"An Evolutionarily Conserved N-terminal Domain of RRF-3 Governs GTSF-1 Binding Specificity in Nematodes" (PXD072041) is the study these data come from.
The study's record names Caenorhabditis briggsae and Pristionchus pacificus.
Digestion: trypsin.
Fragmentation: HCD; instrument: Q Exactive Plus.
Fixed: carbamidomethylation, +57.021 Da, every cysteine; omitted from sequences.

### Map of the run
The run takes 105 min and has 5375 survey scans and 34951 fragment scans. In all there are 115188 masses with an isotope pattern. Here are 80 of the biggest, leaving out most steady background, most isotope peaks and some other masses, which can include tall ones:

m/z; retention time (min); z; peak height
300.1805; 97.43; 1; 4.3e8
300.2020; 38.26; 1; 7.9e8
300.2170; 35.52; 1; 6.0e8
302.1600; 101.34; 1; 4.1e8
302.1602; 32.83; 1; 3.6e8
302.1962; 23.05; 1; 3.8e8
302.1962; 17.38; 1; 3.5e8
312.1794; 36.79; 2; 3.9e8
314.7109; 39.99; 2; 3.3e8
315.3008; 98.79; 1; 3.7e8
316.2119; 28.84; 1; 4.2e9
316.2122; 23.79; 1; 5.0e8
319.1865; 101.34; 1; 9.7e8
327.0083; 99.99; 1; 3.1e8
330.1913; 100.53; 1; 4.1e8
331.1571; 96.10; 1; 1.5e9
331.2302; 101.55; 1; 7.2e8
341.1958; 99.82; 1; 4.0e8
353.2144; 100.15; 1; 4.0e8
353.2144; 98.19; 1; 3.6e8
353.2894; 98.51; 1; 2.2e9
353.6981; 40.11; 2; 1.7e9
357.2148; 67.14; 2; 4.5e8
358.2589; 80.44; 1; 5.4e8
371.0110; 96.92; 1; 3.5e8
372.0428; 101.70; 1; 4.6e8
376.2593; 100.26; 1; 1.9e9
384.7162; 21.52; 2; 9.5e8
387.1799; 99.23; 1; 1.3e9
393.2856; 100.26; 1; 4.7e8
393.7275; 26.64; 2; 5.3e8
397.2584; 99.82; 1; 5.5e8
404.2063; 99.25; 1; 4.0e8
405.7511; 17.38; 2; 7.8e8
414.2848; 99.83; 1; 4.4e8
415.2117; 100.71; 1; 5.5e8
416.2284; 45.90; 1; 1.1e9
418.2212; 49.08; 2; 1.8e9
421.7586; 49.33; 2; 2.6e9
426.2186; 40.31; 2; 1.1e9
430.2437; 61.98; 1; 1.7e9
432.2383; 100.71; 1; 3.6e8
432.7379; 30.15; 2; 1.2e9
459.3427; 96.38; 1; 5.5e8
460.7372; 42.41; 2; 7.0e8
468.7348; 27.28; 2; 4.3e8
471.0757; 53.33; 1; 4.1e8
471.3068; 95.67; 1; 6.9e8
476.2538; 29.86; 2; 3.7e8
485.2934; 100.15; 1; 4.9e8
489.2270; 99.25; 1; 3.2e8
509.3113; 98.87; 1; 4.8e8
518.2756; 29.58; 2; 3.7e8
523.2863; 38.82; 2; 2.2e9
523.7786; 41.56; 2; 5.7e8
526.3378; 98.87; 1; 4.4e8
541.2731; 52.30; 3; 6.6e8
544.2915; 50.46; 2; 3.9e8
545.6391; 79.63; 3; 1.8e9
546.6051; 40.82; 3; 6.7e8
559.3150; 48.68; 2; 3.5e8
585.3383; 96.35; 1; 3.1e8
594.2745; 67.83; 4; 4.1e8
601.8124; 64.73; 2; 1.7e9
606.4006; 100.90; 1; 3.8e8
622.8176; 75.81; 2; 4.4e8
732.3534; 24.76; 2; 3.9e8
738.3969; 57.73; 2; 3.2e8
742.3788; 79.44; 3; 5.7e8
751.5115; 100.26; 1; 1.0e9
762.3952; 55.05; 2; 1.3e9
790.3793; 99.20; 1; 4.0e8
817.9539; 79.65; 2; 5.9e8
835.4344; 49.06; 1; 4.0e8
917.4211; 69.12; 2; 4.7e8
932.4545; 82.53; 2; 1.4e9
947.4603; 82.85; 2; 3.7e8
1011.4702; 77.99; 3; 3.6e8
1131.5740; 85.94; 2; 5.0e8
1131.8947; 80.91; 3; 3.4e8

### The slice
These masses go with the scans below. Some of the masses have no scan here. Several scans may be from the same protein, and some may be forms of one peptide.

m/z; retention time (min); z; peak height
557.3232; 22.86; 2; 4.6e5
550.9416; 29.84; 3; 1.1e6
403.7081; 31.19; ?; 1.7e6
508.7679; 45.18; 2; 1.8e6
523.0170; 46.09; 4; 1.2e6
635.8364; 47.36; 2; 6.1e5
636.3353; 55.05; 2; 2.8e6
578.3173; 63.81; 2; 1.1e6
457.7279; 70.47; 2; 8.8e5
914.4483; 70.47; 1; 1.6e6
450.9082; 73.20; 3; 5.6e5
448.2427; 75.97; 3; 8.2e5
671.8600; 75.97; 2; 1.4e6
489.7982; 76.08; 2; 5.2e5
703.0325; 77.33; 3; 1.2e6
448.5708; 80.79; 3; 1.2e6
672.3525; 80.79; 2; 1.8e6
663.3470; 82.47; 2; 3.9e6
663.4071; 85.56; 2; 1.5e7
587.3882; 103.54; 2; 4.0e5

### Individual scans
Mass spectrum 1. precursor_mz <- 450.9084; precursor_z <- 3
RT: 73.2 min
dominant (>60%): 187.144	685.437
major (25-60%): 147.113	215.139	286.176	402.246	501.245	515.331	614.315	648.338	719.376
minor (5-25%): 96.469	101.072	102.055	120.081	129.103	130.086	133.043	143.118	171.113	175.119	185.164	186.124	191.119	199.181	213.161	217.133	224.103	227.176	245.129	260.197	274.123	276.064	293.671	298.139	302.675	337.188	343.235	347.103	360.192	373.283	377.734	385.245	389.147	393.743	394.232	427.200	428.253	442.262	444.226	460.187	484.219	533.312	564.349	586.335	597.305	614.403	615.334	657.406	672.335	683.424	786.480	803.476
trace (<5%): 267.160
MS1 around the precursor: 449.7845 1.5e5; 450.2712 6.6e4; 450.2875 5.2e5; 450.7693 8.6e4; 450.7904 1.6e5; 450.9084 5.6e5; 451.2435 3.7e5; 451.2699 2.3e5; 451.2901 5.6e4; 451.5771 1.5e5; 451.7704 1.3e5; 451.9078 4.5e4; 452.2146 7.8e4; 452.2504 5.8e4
Fragment annotation: nothing assigned
Peptide call: no peptide assigned

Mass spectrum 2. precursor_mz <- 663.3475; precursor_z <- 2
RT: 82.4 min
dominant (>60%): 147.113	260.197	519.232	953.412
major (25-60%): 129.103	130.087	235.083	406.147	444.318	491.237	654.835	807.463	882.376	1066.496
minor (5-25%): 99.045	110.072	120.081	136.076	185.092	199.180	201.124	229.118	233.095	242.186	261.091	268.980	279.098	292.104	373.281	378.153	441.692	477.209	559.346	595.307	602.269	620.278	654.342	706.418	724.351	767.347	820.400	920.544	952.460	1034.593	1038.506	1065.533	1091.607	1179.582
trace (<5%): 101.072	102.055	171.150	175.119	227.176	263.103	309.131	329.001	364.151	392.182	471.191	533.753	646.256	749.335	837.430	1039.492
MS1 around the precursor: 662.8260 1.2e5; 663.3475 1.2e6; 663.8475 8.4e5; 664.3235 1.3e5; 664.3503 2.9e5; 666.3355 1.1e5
Fragment annotation:
y1 +K 147.113
y2 +L 260.197
y3 +L 373.281
y4 +A 444.318
y5 +D 559.346
y6 +F 706.418
y7 +T 807.463
y8 +I 920.544
y9 +N 1034.593
y10 +G 1091.607
b2 +HN[-17.0265] 235.083
b3 +G 292.104
b4 +N 406.147
b5 +I 519.232
b6 +T 620.278
b7 +F 767.347
b8 +D 882.376
b8++ 441.692
b9 +A 953.412
b9++ 477.209
b10 +L 1066.496
b10++ 533.753
b11 +L 1179.582
y1-H2O 129.103
y1-NH3 130.087
y2-H2O 242.186
b6-H2O 602.269
b7-H2O 749.335
a4 378.153
a5 491.237
a10 1038.506
p-H2O++ 654.342
p-NH3++ 654.835
int(LL-CO) 199.180
int(LL) 227.176
int(FD) 263.103
int(TFD) 364.151
immonium H 110.072
immonium F 120.081
Peptide call: HN[-17.0265]GNITFDALLK
Probability correct: 0.75
Alternatives: nothing close
Source protein: Rpl-12 (WBGene00277129, A0A454XZX1, Pristionchus pacificus), if the peptide is right

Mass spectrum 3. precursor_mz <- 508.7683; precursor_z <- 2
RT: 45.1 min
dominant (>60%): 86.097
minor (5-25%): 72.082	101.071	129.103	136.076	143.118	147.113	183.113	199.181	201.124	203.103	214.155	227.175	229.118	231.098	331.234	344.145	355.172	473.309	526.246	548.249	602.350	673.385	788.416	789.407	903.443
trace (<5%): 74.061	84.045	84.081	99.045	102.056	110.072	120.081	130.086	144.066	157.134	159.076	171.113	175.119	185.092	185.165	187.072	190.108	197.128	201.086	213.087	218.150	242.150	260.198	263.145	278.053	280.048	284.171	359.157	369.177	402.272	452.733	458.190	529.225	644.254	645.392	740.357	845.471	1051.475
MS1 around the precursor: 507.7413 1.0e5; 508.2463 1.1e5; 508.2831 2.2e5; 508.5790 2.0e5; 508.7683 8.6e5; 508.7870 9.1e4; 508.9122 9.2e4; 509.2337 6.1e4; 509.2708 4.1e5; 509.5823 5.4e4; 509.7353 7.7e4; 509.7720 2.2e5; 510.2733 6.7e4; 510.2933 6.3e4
Fragment annotation:
y1 +K 147.113
y2 +L 260.198
y3 +A 331.234
y4 +A 402.272
y5 +A 473.309
y6 +E 602.350
y7 +A 673.385
y8 +D 788.416
y9 +D 903.443
b2 +LD 229.118
b3 +D 344.145
y1-H2O 129.103
y1-NH3 130.086
a2 201.124
int(DA-CO) 159.076
int(DA) 187.072
int(AE) 201.086
immonium E-H2O 84.045
immonium K-NH3 84.081
immonium L/I 86.097
immonium E 102.056
Peptide call: LDDAEAAALK
Probability correct: 0.99
Alternatives: nothing close
Source protein: Myosin-3 (WBGene00094650, A0A2A6C1A8, Pristionchus pacificus)

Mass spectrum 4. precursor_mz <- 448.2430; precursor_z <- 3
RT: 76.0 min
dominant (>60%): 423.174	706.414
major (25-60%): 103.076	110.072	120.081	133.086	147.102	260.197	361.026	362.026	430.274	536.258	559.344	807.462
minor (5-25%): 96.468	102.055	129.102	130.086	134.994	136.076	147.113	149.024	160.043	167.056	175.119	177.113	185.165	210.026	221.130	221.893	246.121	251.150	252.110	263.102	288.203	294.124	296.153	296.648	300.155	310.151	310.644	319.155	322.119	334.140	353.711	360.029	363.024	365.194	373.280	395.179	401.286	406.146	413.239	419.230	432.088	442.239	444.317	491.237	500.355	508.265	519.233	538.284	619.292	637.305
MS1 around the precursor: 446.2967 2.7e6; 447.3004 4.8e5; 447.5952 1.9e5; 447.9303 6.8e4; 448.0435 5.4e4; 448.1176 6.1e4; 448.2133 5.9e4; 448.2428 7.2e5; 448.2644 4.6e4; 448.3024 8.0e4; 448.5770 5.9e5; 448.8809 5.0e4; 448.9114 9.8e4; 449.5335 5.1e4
Fragment annotation:
y1 +K 147.113
y2 +L 260.197
y3 +L 373.280
y4 +A 444.317
y5 +D 559.344
y6 +F 706.414
y6++ 353.711
y7 +T 807.462
b2 +HN 252.110
b4 +GN 423.174
b5 +I 536.258
b6 +T 637.305
b6++ 319.155
y1-H2O 129.102
y1-NH3 130.086
b4-NH3 406.146
b5-NH3 519.233
b6-H2O 619.292
b6-H2O++ 310.151
b6-NH3++ 310.644
a4 395.179
a5 508.265
p-H2O+++ 442.239
int(FD) 263.102
int(DAL) 300.155
int(FDA) 334.140
int(DALL) 413.239
immonium H 110.072
immonium F 120.081
Peptide call: HNGNITFDALLK
Probability correct: 0.99
Alternatives: nothing close
Source protein: Rpl-12 (WBGene00277129, A0A454XZX1, Pristionchus pacificus)

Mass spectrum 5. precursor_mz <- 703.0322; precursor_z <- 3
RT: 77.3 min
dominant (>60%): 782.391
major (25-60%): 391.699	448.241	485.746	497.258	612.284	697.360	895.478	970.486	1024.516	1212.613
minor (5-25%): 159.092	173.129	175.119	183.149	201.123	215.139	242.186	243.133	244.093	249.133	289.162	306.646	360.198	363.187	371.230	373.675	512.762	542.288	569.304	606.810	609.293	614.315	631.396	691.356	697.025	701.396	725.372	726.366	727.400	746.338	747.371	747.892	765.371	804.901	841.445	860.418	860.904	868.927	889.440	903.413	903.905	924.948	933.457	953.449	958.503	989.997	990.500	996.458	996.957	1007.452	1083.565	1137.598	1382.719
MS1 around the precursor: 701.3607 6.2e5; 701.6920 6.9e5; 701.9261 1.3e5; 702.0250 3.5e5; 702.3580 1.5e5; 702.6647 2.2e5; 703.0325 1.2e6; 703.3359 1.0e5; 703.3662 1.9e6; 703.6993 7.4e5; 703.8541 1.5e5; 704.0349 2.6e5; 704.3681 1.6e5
Fragment annotation:
y1 +R 175.119
y2 +N 289.162
y3 +A 360.198
y4 +H 497.258
y4++ 249.133
y5 +D 612.284
y5++ 306.646
y6 +L 725.372
y6++ 363.187
y7 +G 782.391
y7++ 391.699
y8 +I 895.478
y8++ 448.241
y9 +E 1024.516
y9++ 512.762
y10 +L 1137.598
y10++ 569.304
y14++ 804.901
y15++ +Q 868.927
y16++ +E 933.457
y17++ +L 989.997
b2 +KL 242.186
b3 +E 371.230
b5 +QD 614.315
b6 +I 727.400
b7 +N 841.445
b8 +E 970.486
b8++ 485.746
b9 +L 1083.565
b9++ 542.288
b10 +E 1212.613
b10++ 606.810
b12 +IG 1382.719
y7-NH3 765.371
y15-NH3++ 860.418
y16-NH3++ 924.948
b8-NH3 953.449
p-H2O+++ 697.025
p-NH3+++ 697.360
int(LE-CO) 215.139
int(LE) 243.133
int(QD) 244.093
y17++ iso1 990.500
Peptide call: KLEQDINELEIGLDHANR
Probability correct: 0.99
Alternatives: nothing close
Source protein: Myosin-3 (WBGene00094650, A0A2A6C1A8, Pristionchus pacificus)

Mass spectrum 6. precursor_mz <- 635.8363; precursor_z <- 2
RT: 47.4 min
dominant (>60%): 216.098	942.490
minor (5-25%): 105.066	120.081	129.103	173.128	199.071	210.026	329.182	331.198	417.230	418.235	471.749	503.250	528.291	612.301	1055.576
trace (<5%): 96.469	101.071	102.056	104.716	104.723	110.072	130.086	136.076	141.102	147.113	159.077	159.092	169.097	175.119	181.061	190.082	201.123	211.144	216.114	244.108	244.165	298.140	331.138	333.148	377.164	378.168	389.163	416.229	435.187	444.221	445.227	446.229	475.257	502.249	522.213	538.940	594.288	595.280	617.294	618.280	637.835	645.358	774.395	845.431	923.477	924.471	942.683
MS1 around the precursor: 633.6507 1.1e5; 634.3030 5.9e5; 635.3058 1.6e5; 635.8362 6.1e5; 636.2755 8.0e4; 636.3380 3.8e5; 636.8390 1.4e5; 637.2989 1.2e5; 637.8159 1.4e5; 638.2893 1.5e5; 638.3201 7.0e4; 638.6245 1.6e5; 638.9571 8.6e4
Fragment annotation:
y1 +K 147.113
y3 +PS 331.198
y6 +SNL 645.358
y7 +E 774.395
y8 +A 845.431
y9 +P 942.490
y9++ 471.749
y10 +L 1055.576
y10++ 528.291
b2 +SQ 216.098
b3 +L 329.182
y1-H2O 129.103
y1-NH3 130.086
y9-H2O 924.471
b2-NH3 199.071
int(PA-CO) 141.102
int(PA) 169.097
int(LP) 211.144
int(PAE) 298.140
int(PAESNL) 612.301
immonium Q 101.071
immonium E 102.056
Peptide call: SQLPAESNLPSK
Probability correct: 0.98
Alternatives: nothing close
Source protein: Uncharacterized protein (WBGene00271920, A0A2A6C992, Pristionchus pacificus)

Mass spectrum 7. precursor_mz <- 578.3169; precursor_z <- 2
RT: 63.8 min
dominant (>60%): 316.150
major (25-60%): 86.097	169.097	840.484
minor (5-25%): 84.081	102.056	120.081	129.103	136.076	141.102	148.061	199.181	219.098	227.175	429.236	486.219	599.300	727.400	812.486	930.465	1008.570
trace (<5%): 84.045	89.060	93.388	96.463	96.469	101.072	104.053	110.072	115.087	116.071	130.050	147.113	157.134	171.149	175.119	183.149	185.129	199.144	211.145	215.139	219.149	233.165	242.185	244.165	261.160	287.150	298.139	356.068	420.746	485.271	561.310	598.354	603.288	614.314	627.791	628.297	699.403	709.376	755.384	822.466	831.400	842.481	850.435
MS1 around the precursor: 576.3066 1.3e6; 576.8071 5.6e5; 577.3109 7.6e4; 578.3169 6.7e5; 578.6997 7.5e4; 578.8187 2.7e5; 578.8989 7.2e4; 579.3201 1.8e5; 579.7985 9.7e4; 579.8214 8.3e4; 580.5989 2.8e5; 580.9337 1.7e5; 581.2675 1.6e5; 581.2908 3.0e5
Fragment annotation:
y1 +E 148.061
y2 +A 219.098
y3 +P 316.150
y4 +I 429.236
b2 +IK 242.185
b5 +GGE 485.271
b6 +L 598.354
b7 +E 727.400
b8 +I 840.484
b8++ 420.746
b10 +PA 1008.570
y1-H2O 130.050
y3-H2O 298.139
b7-H2O 709.376
b8-H2O 822.466
a7 699.403
a8 812.486
int(PA-CO) 141.102
int(PA) 169.097
int(IP-CO) 183.149
int(IP) 211.145
immonium E-H2O 84.045
immonium K-NH3 84.081
immonium L/I 86.097
immonium E 102.056
Peptide call: IKGGELEIPAE
Probability correct: 0.99
Alternatives: nothing close
Source protein: Rpl-12 (WBGene00277129, A0A454XZX1, Pristionchus pacificus)

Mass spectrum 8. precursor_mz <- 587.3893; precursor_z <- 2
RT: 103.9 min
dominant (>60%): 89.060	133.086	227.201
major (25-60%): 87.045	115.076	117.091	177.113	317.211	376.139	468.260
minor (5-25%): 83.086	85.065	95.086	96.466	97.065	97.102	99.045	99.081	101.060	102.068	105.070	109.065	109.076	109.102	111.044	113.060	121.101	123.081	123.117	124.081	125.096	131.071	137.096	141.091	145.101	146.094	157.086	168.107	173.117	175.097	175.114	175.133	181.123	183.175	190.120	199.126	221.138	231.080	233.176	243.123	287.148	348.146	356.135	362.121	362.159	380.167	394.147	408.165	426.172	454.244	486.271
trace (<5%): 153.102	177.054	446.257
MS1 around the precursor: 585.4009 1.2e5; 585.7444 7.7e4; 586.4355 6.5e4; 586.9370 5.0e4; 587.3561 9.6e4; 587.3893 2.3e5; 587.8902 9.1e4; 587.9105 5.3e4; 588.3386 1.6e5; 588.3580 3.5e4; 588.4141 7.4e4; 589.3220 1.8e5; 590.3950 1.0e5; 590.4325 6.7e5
Fragment annotation: nothing assigned
Peptide call: not identified

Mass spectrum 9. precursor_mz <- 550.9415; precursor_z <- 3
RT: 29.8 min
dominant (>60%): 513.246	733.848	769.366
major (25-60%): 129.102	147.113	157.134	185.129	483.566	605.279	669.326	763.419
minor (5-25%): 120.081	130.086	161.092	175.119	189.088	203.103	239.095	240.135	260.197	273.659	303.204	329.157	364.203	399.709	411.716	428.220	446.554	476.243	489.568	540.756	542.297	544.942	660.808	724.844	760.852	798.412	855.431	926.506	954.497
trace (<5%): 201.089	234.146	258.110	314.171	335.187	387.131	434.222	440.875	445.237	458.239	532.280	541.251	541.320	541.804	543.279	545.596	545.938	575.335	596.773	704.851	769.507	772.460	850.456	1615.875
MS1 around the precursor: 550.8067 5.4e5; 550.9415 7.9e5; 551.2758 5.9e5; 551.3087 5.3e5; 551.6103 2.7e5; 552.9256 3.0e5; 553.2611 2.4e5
Fragment annotation:
y1 +R 175.119
y4++ +NTR 273.659
y6++ +FE 411.716
y8++ +EE 540.756
y9++ +E 605.279
y10++ +K 669.326
y10+++ 446.554
y11++ +E 733.848
y11+++ 489.568
y12++ +A 769.366
y12+++ 513.246
b2 +IA 185.129
b3 +E 314.171
b11++ 660.808
y11-H2O++ 724.844
y12-NH3++ 760.852
a2 157.134
p-H2O+++ 544.942
int(AE) 201.089
immonium F 120.081
Peptide call: IAEKEEEFENTRR
Probability correct: 0.99
Alternatives: nothing close
Source protein: Myosin-3 (WBGene00094650, A0A2A6C1A8, Pristionchus pacificus)
Likely interfering peptide: RGDVLQEGVK (2+), giving y1 147.113, y3 303.204, b3 329.157, y7 772.460, b7 798.412, b8 855.431, b9 954.497

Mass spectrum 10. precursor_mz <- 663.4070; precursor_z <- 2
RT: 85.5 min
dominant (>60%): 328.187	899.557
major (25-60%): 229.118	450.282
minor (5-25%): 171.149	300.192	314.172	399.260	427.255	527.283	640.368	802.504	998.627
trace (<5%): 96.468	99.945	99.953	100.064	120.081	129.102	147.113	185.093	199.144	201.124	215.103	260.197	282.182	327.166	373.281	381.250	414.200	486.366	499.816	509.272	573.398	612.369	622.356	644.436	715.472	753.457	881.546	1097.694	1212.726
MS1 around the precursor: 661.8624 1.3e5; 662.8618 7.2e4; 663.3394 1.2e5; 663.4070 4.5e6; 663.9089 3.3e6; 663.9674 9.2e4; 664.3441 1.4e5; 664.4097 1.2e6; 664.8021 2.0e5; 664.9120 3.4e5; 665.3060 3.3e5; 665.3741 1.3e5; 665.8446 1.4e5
Fragment annotation:
y1 +K 147.113
y2 +I 260.197
y3 +I 373.281
y4 +L 486.366
y5 +S 573.398
y6 +A 644.436
y7 +A 715.472
y8 +S 802.504
y9 +P 899.557
y9++ 450.282
y10 +V 998.627
y10++ 499.816
y11 +V 1097.694
y12 +D 1212.726
b2 +ID 229.118
b3 +V 328.187
b4 +V 427.255
y1-H2O 129.102
y9-H2O 881.546
a2 201.124
a3 300.192
a4 399.260
int(VV-CO) 171.149
int(PS) 185.093
int(VV) 199.144
int(DV) 215.103
int(DVV) 314.172
int(PSAA) 327.166
int(PSAAS) 414.200
int(PSAASL) 527.283
Peptide call: IDVVPSAASLIIK
Probability correct: 0.99
Alternatives: nothing close
Source protein: Rpl-12 (WBGene00277129, A0A454XZX1, Pristionchus pacificus)

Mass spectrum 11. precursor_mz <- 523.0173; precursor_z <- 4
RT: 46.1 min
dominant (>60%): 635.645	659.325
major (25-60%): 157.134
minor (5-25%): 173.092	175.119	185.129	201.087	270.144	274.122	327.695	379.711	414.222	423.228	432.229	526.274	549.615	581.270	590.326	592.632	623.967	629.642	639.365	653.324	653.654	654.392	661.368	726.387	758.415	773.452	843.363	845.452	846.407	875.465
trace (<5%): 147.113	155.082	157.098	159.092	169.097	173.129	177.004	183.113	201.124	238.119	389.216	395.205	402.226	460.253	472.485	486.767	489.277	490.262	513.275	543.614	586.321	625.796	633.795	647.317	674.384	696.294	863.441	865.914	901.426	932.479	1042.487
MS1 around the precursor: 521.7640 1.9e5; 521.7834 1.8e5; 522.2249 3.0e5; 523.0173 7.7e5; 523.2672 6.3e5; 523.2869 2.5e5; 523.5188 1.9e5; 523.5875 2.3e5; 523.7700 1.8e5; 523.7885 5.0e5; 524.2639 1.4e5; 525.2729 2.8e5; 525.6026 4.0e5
Fragment annotation:
y1 +R 175.119
y3 +VD 389.216
y4 +H 526.274
y6 +SL 726.387
y7 +H 863.441
y7++ 432.229
y13+++ 549.615
y14+++ +E 592.632
y15+++ +E 635.645
y16+++ +A 659.325
b2 +LA 185.129
y7-H2O++ 423.228
a2 157.134
int(AE-CO) 173.092
int(AE) 201.087
Peptide call: LAEELRQEQEHSLHVDR
Probability correct: 0.99
Alternatives: nothing close
Source protein: Myosin-3 (WBGene00094650, A0A2A6C1A8, Pristionchus pacificus)
Likely interfering peptide: LSSPATLNSR (2+), giving b2 201.124, y4 489.277, y5 590.326, y6 661.368, y7 758.415, y8 845.452, y9 932.479

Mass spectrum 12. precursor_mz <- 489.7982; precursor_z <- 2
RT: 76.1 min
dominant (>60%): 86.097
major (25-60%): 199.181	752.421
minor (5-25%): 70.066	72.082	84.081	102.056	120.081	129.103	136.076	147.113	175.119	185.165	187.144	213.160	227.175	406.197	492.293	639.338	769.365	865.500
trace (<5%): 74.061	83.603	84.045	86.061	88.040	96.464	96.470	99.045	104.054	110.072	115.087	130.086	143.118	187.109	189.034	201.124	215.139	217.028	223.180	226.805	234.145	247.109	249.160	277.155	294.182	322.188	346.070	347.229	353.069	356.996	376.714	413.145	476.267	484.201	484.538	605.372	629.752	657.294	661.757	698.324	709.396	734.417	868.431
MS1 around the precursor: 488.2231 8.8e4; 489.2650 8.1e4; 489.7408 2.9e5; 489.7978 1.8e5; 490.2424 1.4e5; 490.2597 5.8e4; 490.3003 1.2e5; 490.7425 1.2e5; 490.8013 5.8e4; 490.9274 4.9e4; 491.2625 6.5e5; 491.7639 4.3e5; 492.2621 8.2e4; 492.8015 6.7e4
Fragment annotation: nothing assigned
Peptide call: unidentified

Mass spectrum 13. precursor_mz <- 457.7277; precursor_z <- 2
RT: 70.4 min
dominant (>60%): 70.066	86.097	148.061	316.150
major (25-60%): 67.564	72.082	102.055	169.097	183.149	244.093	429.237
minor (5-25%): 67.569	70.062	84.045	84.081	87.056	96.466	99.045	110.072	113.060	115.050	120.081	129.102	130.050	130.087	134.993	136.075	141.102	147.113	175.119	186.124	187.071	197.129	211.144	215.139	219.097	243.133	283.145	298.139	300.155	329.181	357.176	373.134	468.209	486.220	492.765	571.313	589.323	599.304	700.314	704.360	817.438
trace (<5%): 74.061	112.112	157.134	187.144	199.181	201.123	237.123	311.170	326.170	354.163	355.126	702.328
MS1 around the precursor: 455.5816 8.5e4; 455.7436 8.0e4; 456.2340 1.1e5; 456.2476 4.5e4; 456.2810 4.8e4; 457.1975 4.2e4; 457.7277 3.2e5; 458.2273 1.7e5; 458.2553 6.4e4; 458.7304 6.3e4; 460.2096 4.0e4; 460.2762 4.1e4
Relative to scan 7, this peptide measures about 241.18 Da lighter. The peaks in common include scan 7's y1, y2, y3 and y4. Shifted by that mass: scan 7's b5 to 244.093 (b3 here), b6 to 357.176 (b4 here), b7 to 486.220 (b5 here), b8 to 599.304 (b6 here).
Fragment annotation:
y1 +E 148.061
y2 +A 219.097
y3 +P 316.150
y4 +I 429.237
b2 +GG 115.050
b3 +E 244.093
b4 +L 357.176
b5 +E 486.220
b6 +I 599.304
y1-H2O 130.050
y3-H2O 298.139
b5-H2O 468.209
a2 87.056
a4 329.181
a6 571.313
int(PA-CO) 141.102
int(PA) 169.097
int(IP-CO) 183.149
int(GE) 187.071
int(IP) 211.144
int(EL-CO) 215.139
int(EL) 243.133
int(GEL) 300.155
immonium P 70.066
immonium E-H2O 84.045
immonium L/I 86.097
immonium E 102.055
Peptide call: GGELEIPAE
Probability correct: 0.99
Alternatives: nothing close
Source protein: Rpl-12 (WBGene00277129, A0A454XZX1, Pristionchus pacificus)

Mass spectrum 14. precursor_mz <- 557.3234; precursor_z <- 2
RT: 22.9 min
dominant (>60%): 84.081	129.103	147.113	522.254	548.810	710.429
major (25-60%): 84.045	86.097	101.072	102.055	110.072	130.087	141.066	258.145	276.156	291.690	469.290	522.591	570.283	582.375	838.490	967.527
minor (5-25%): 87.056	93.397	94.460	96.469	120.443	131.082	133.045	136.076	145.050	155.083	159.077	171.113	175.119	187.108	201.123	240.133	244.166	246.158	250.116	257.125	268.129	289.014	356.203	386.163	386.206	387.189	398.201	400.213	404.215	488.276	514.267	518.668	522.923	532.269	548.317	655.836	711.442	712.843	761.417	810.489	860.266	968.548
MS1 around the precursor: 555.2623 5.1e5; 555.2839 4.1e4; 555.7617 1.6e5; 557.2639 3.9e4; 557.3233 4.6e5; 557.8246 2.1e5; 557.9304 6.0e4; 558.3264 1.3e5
Fragment annotation:
y1 +K 147.113
y2 +E 276.156
y3 +Q 404.215
y4 +Q 532.269
b3 +RAQ 356.203
b4 +L 469.290
b5 +L 582.375
b5++ 291.690
b6 +Q 710.429
b7 +Q 838.490
b8 +E 967.527
y1-H2O 129.103
y1-NH3 130.087
y2-H2O 258.145
y3-H2O 386.206
y3-NH3 387.189
y4-H2O 514.267
p-H2O++ 548.317
p-NH3++ 548.810
int(QQ) 257.125
immonium E-H2O 84.045
immonium K-NH3 84.081
immonium L/I 86.097
immonium Q 101.072
immonium E 102.055
Peptide call: RAQLLQQEK
Probability correct: 0.99
Alternatives: nothing close
Source protein: Myosin-3 (WBGene00094650, A0A2A6C1A8, Pristionchus pacificus)

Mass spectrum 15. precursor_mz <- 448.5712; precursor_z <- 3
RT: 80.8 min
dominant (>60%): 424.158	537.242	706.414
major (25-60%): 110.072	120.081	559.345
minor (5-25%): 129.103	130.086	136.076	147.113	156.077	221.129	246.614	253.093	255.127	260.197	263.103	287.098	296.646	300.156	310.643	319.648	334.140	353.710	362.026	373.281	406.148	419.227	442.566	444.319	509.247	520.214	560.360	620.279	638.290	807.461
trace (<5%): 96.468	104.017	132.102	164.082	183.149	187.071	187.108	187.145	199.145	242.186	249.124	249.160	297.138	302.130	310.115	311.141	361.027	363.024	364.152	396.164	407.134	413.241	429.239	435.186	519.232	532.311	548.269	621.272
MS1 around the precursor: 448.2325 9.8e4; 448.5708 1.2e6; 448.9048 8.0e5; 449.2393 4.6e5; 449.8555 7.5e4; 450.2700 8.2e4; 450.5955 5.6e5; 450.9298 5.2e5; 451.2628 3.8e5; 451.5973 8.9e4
Against scan 4, this peptide measures about 0.98 Da heavier. Shared peaks include scan 4's y1, y2, y3, y4, y5, y6, y6++ and y7. Moved by the same mass, divided by the ion's charge: that scan's b2 to 253.093, b4 to 424.158, b5 to 537.242, b6 to 638.290, b6++ to 319.648.
Fragment annotation:
y1 +K 147.113
y2 +L 260.197
y3 +L 373.281
y3++ 187.145
y4 +A 444.319
y5 +D 559.345
y6 +F 706.414
y6++ 353.710
y7 +T 807.461
b2 +HN[+0.9840] 253.093
b3 +G 310.115
b4 +N 424.158
b5 +I 537.242
b6 +T 638.290
b6++ 319.648
y1-H2O 129.103
y1-NH3 130.086
y2-H2O 242.186
b4-H2O 406.148
b4-NH3 407.134
b5-H2O 519.232
b5-NH3 520.214
b6-H2O 620.279
b6-H2O++ 310.643
a4 396.164
a5 509.247
p-H2O+++ 442.566
int(DA) 187.071
int(TF-CO) 221.129
int(TF) 249.124
int(FD) 263.103
int(N[+0.9840]GN) 287.098
int(DAL) 300.156
int(FDA) 334.140
int(TFD) 364.152
int(DALL) 413.241
int(TFDA) 435.186
immonium H 110.072
immonium F 120.081
Peptide call: HN[+0.9840]GNITFDALLK
Probability correct: 0.98
Alternatives: nothing close
Source protein: Rpl-12 (WBGene00277129, A0A454XZX1, Pristionchus pacificus)

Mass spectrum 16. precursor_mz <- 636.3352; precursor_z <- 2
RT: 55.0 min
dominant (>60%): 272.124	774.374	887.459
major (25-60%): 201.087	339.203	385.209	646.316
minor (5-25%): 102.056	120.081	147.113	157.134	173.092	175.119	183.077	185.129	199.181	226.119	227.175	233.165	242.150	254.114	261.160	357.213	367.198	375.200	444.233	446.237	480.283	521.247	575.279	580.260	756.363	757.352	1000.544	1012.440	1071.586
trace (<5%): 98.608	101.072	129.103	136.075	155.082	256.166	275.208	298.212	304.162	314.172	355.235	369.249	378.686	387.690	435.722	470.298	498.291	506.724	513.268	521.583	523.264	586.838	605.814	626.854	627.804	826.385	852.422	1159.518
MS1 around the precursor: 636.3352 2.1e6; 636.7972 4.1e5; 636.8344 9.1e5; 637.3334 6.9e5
Fragment annotation:
y1 +R 175.119
y2 +E 304.162
y3 +A 375.200
y4 +A 446.237
y5 +E 575.279
y6 +A 646.316
y7 +Q 774.374
y7++ 387.690
y8 +L 887.459
y8++ 444.233
y9 +I 1000.544
y10 +A 1071.586
b2 +EA 201.087
b3 +A 272.124
b4 +I 385.209
b5 +L 498.291
y7-H2O 756.363
y7-NH3 757.352
y7-H2O++ 378.686
y8-NH3++ 435.722
b2-H2O 183.077
b3-H2O 254.114
b4-H2O 367.198
b5-H2O 480.283
a1 102.056
a2 173.092
a4 357.213
a5 470.298
int(AI-CO) 157.134
int(AI) 185.129
int(IL-CO) 199.181
int(IL) 227.175
int(LQ) 242.150
int(AAI) 256.166
int(AIL) 298.212
int(ILQ) 355.235
int(AAIL) 369.249
immonium Q 101.072
Peptide call: EAAILQAEAAER
Probability correct: 0.99
Alternatives: nothing close
Source protein: Myosin-3 (WBGene00094650, A0A2A6C1A8, Pristionchus pacificus)

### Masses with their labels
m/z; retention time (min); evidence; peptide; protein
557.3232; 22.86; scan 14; RAQLLQQEK; Myosin-3 (A0A2A6C1A8)
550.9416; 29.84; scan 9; IAEKEEEFENTRR; Myosin-3 (A0A2A6C1A8)
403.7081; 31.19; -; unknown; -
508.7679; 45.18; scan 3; LDDAEAAALK; Myosin-3 (A0A2A6C1A8)
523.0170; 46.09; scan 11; LAEELRQEQEHSLHVDR; Myosin-3 (A0A2A6C1A8)
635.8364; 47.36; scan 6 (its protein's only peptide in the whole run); SQLPAESNLPSK; Uncharacterized protein (A0A2A6C992) (rests on one peptide)
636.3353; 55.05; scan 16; EAAILQAEAAER; Myosin-3 (A0A2A6C1A8)
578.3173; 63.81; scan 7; IKGGELEIPAE; Rpl-12 (A0A454XZX1)
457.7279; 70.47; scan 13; GGELEIPAE; Rpl-12 (A0A454XZX1)
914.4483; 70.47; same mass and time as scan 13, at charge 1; GGELEIPAE; Rpl-12 (A0A454XZX1)
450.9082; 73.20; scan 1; unknown; -
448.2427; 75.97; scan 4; HNGNITFDALLK; Rpl-12 (A0A454XZX1)
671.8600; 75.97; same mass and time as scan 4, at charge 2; HNGNITFDALLK; Rpl-12 (A0A454XZX1)
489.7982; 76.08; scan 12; unknown; -
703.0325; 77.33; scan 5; KLEQDINELEIGLDHANR; Myosin-3 (A0A2A6C1A8)
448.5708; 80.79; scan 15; HN[+0.9840]GNITFDALLK; Rpl-12 (A0A454XZX1)
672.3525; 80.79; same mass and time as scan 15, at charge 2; HN[+0.9840]GNITFDALLK; Rpl-12 (A0A454XZX1)
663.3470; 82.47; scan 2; HN[-17.0265]GNITFDALLK (uncertain); Rpl-12 (A0A454XZX1), if the peptide is right
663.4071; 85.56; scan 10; IDVVPSAASLIIK; Rpl-12 (A0A454XZX1)
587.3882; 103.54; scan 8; unknown; -

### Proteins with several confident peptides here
- Scans 3, 5, 9, 11, 14 and 16: 6 peptides of Myosin-3 (WBGene00094650, A0A2A6C1A8, Pristionchus pacificus). These scans cover residues 1580-1592, 1621-1638, 1681-1701, 1769-1785 and 1801-1810 of its 1920 residues.
- Scans 4, 7, 10, 13 and 15: 4 peptides of Rpl-12 (WBGene00277129, A0A454XZX1, Pristionchus pacificus). These scans cover residues 71-83, 100-111 and 155-165 of its 165 residues. Scan 2 may belong here too.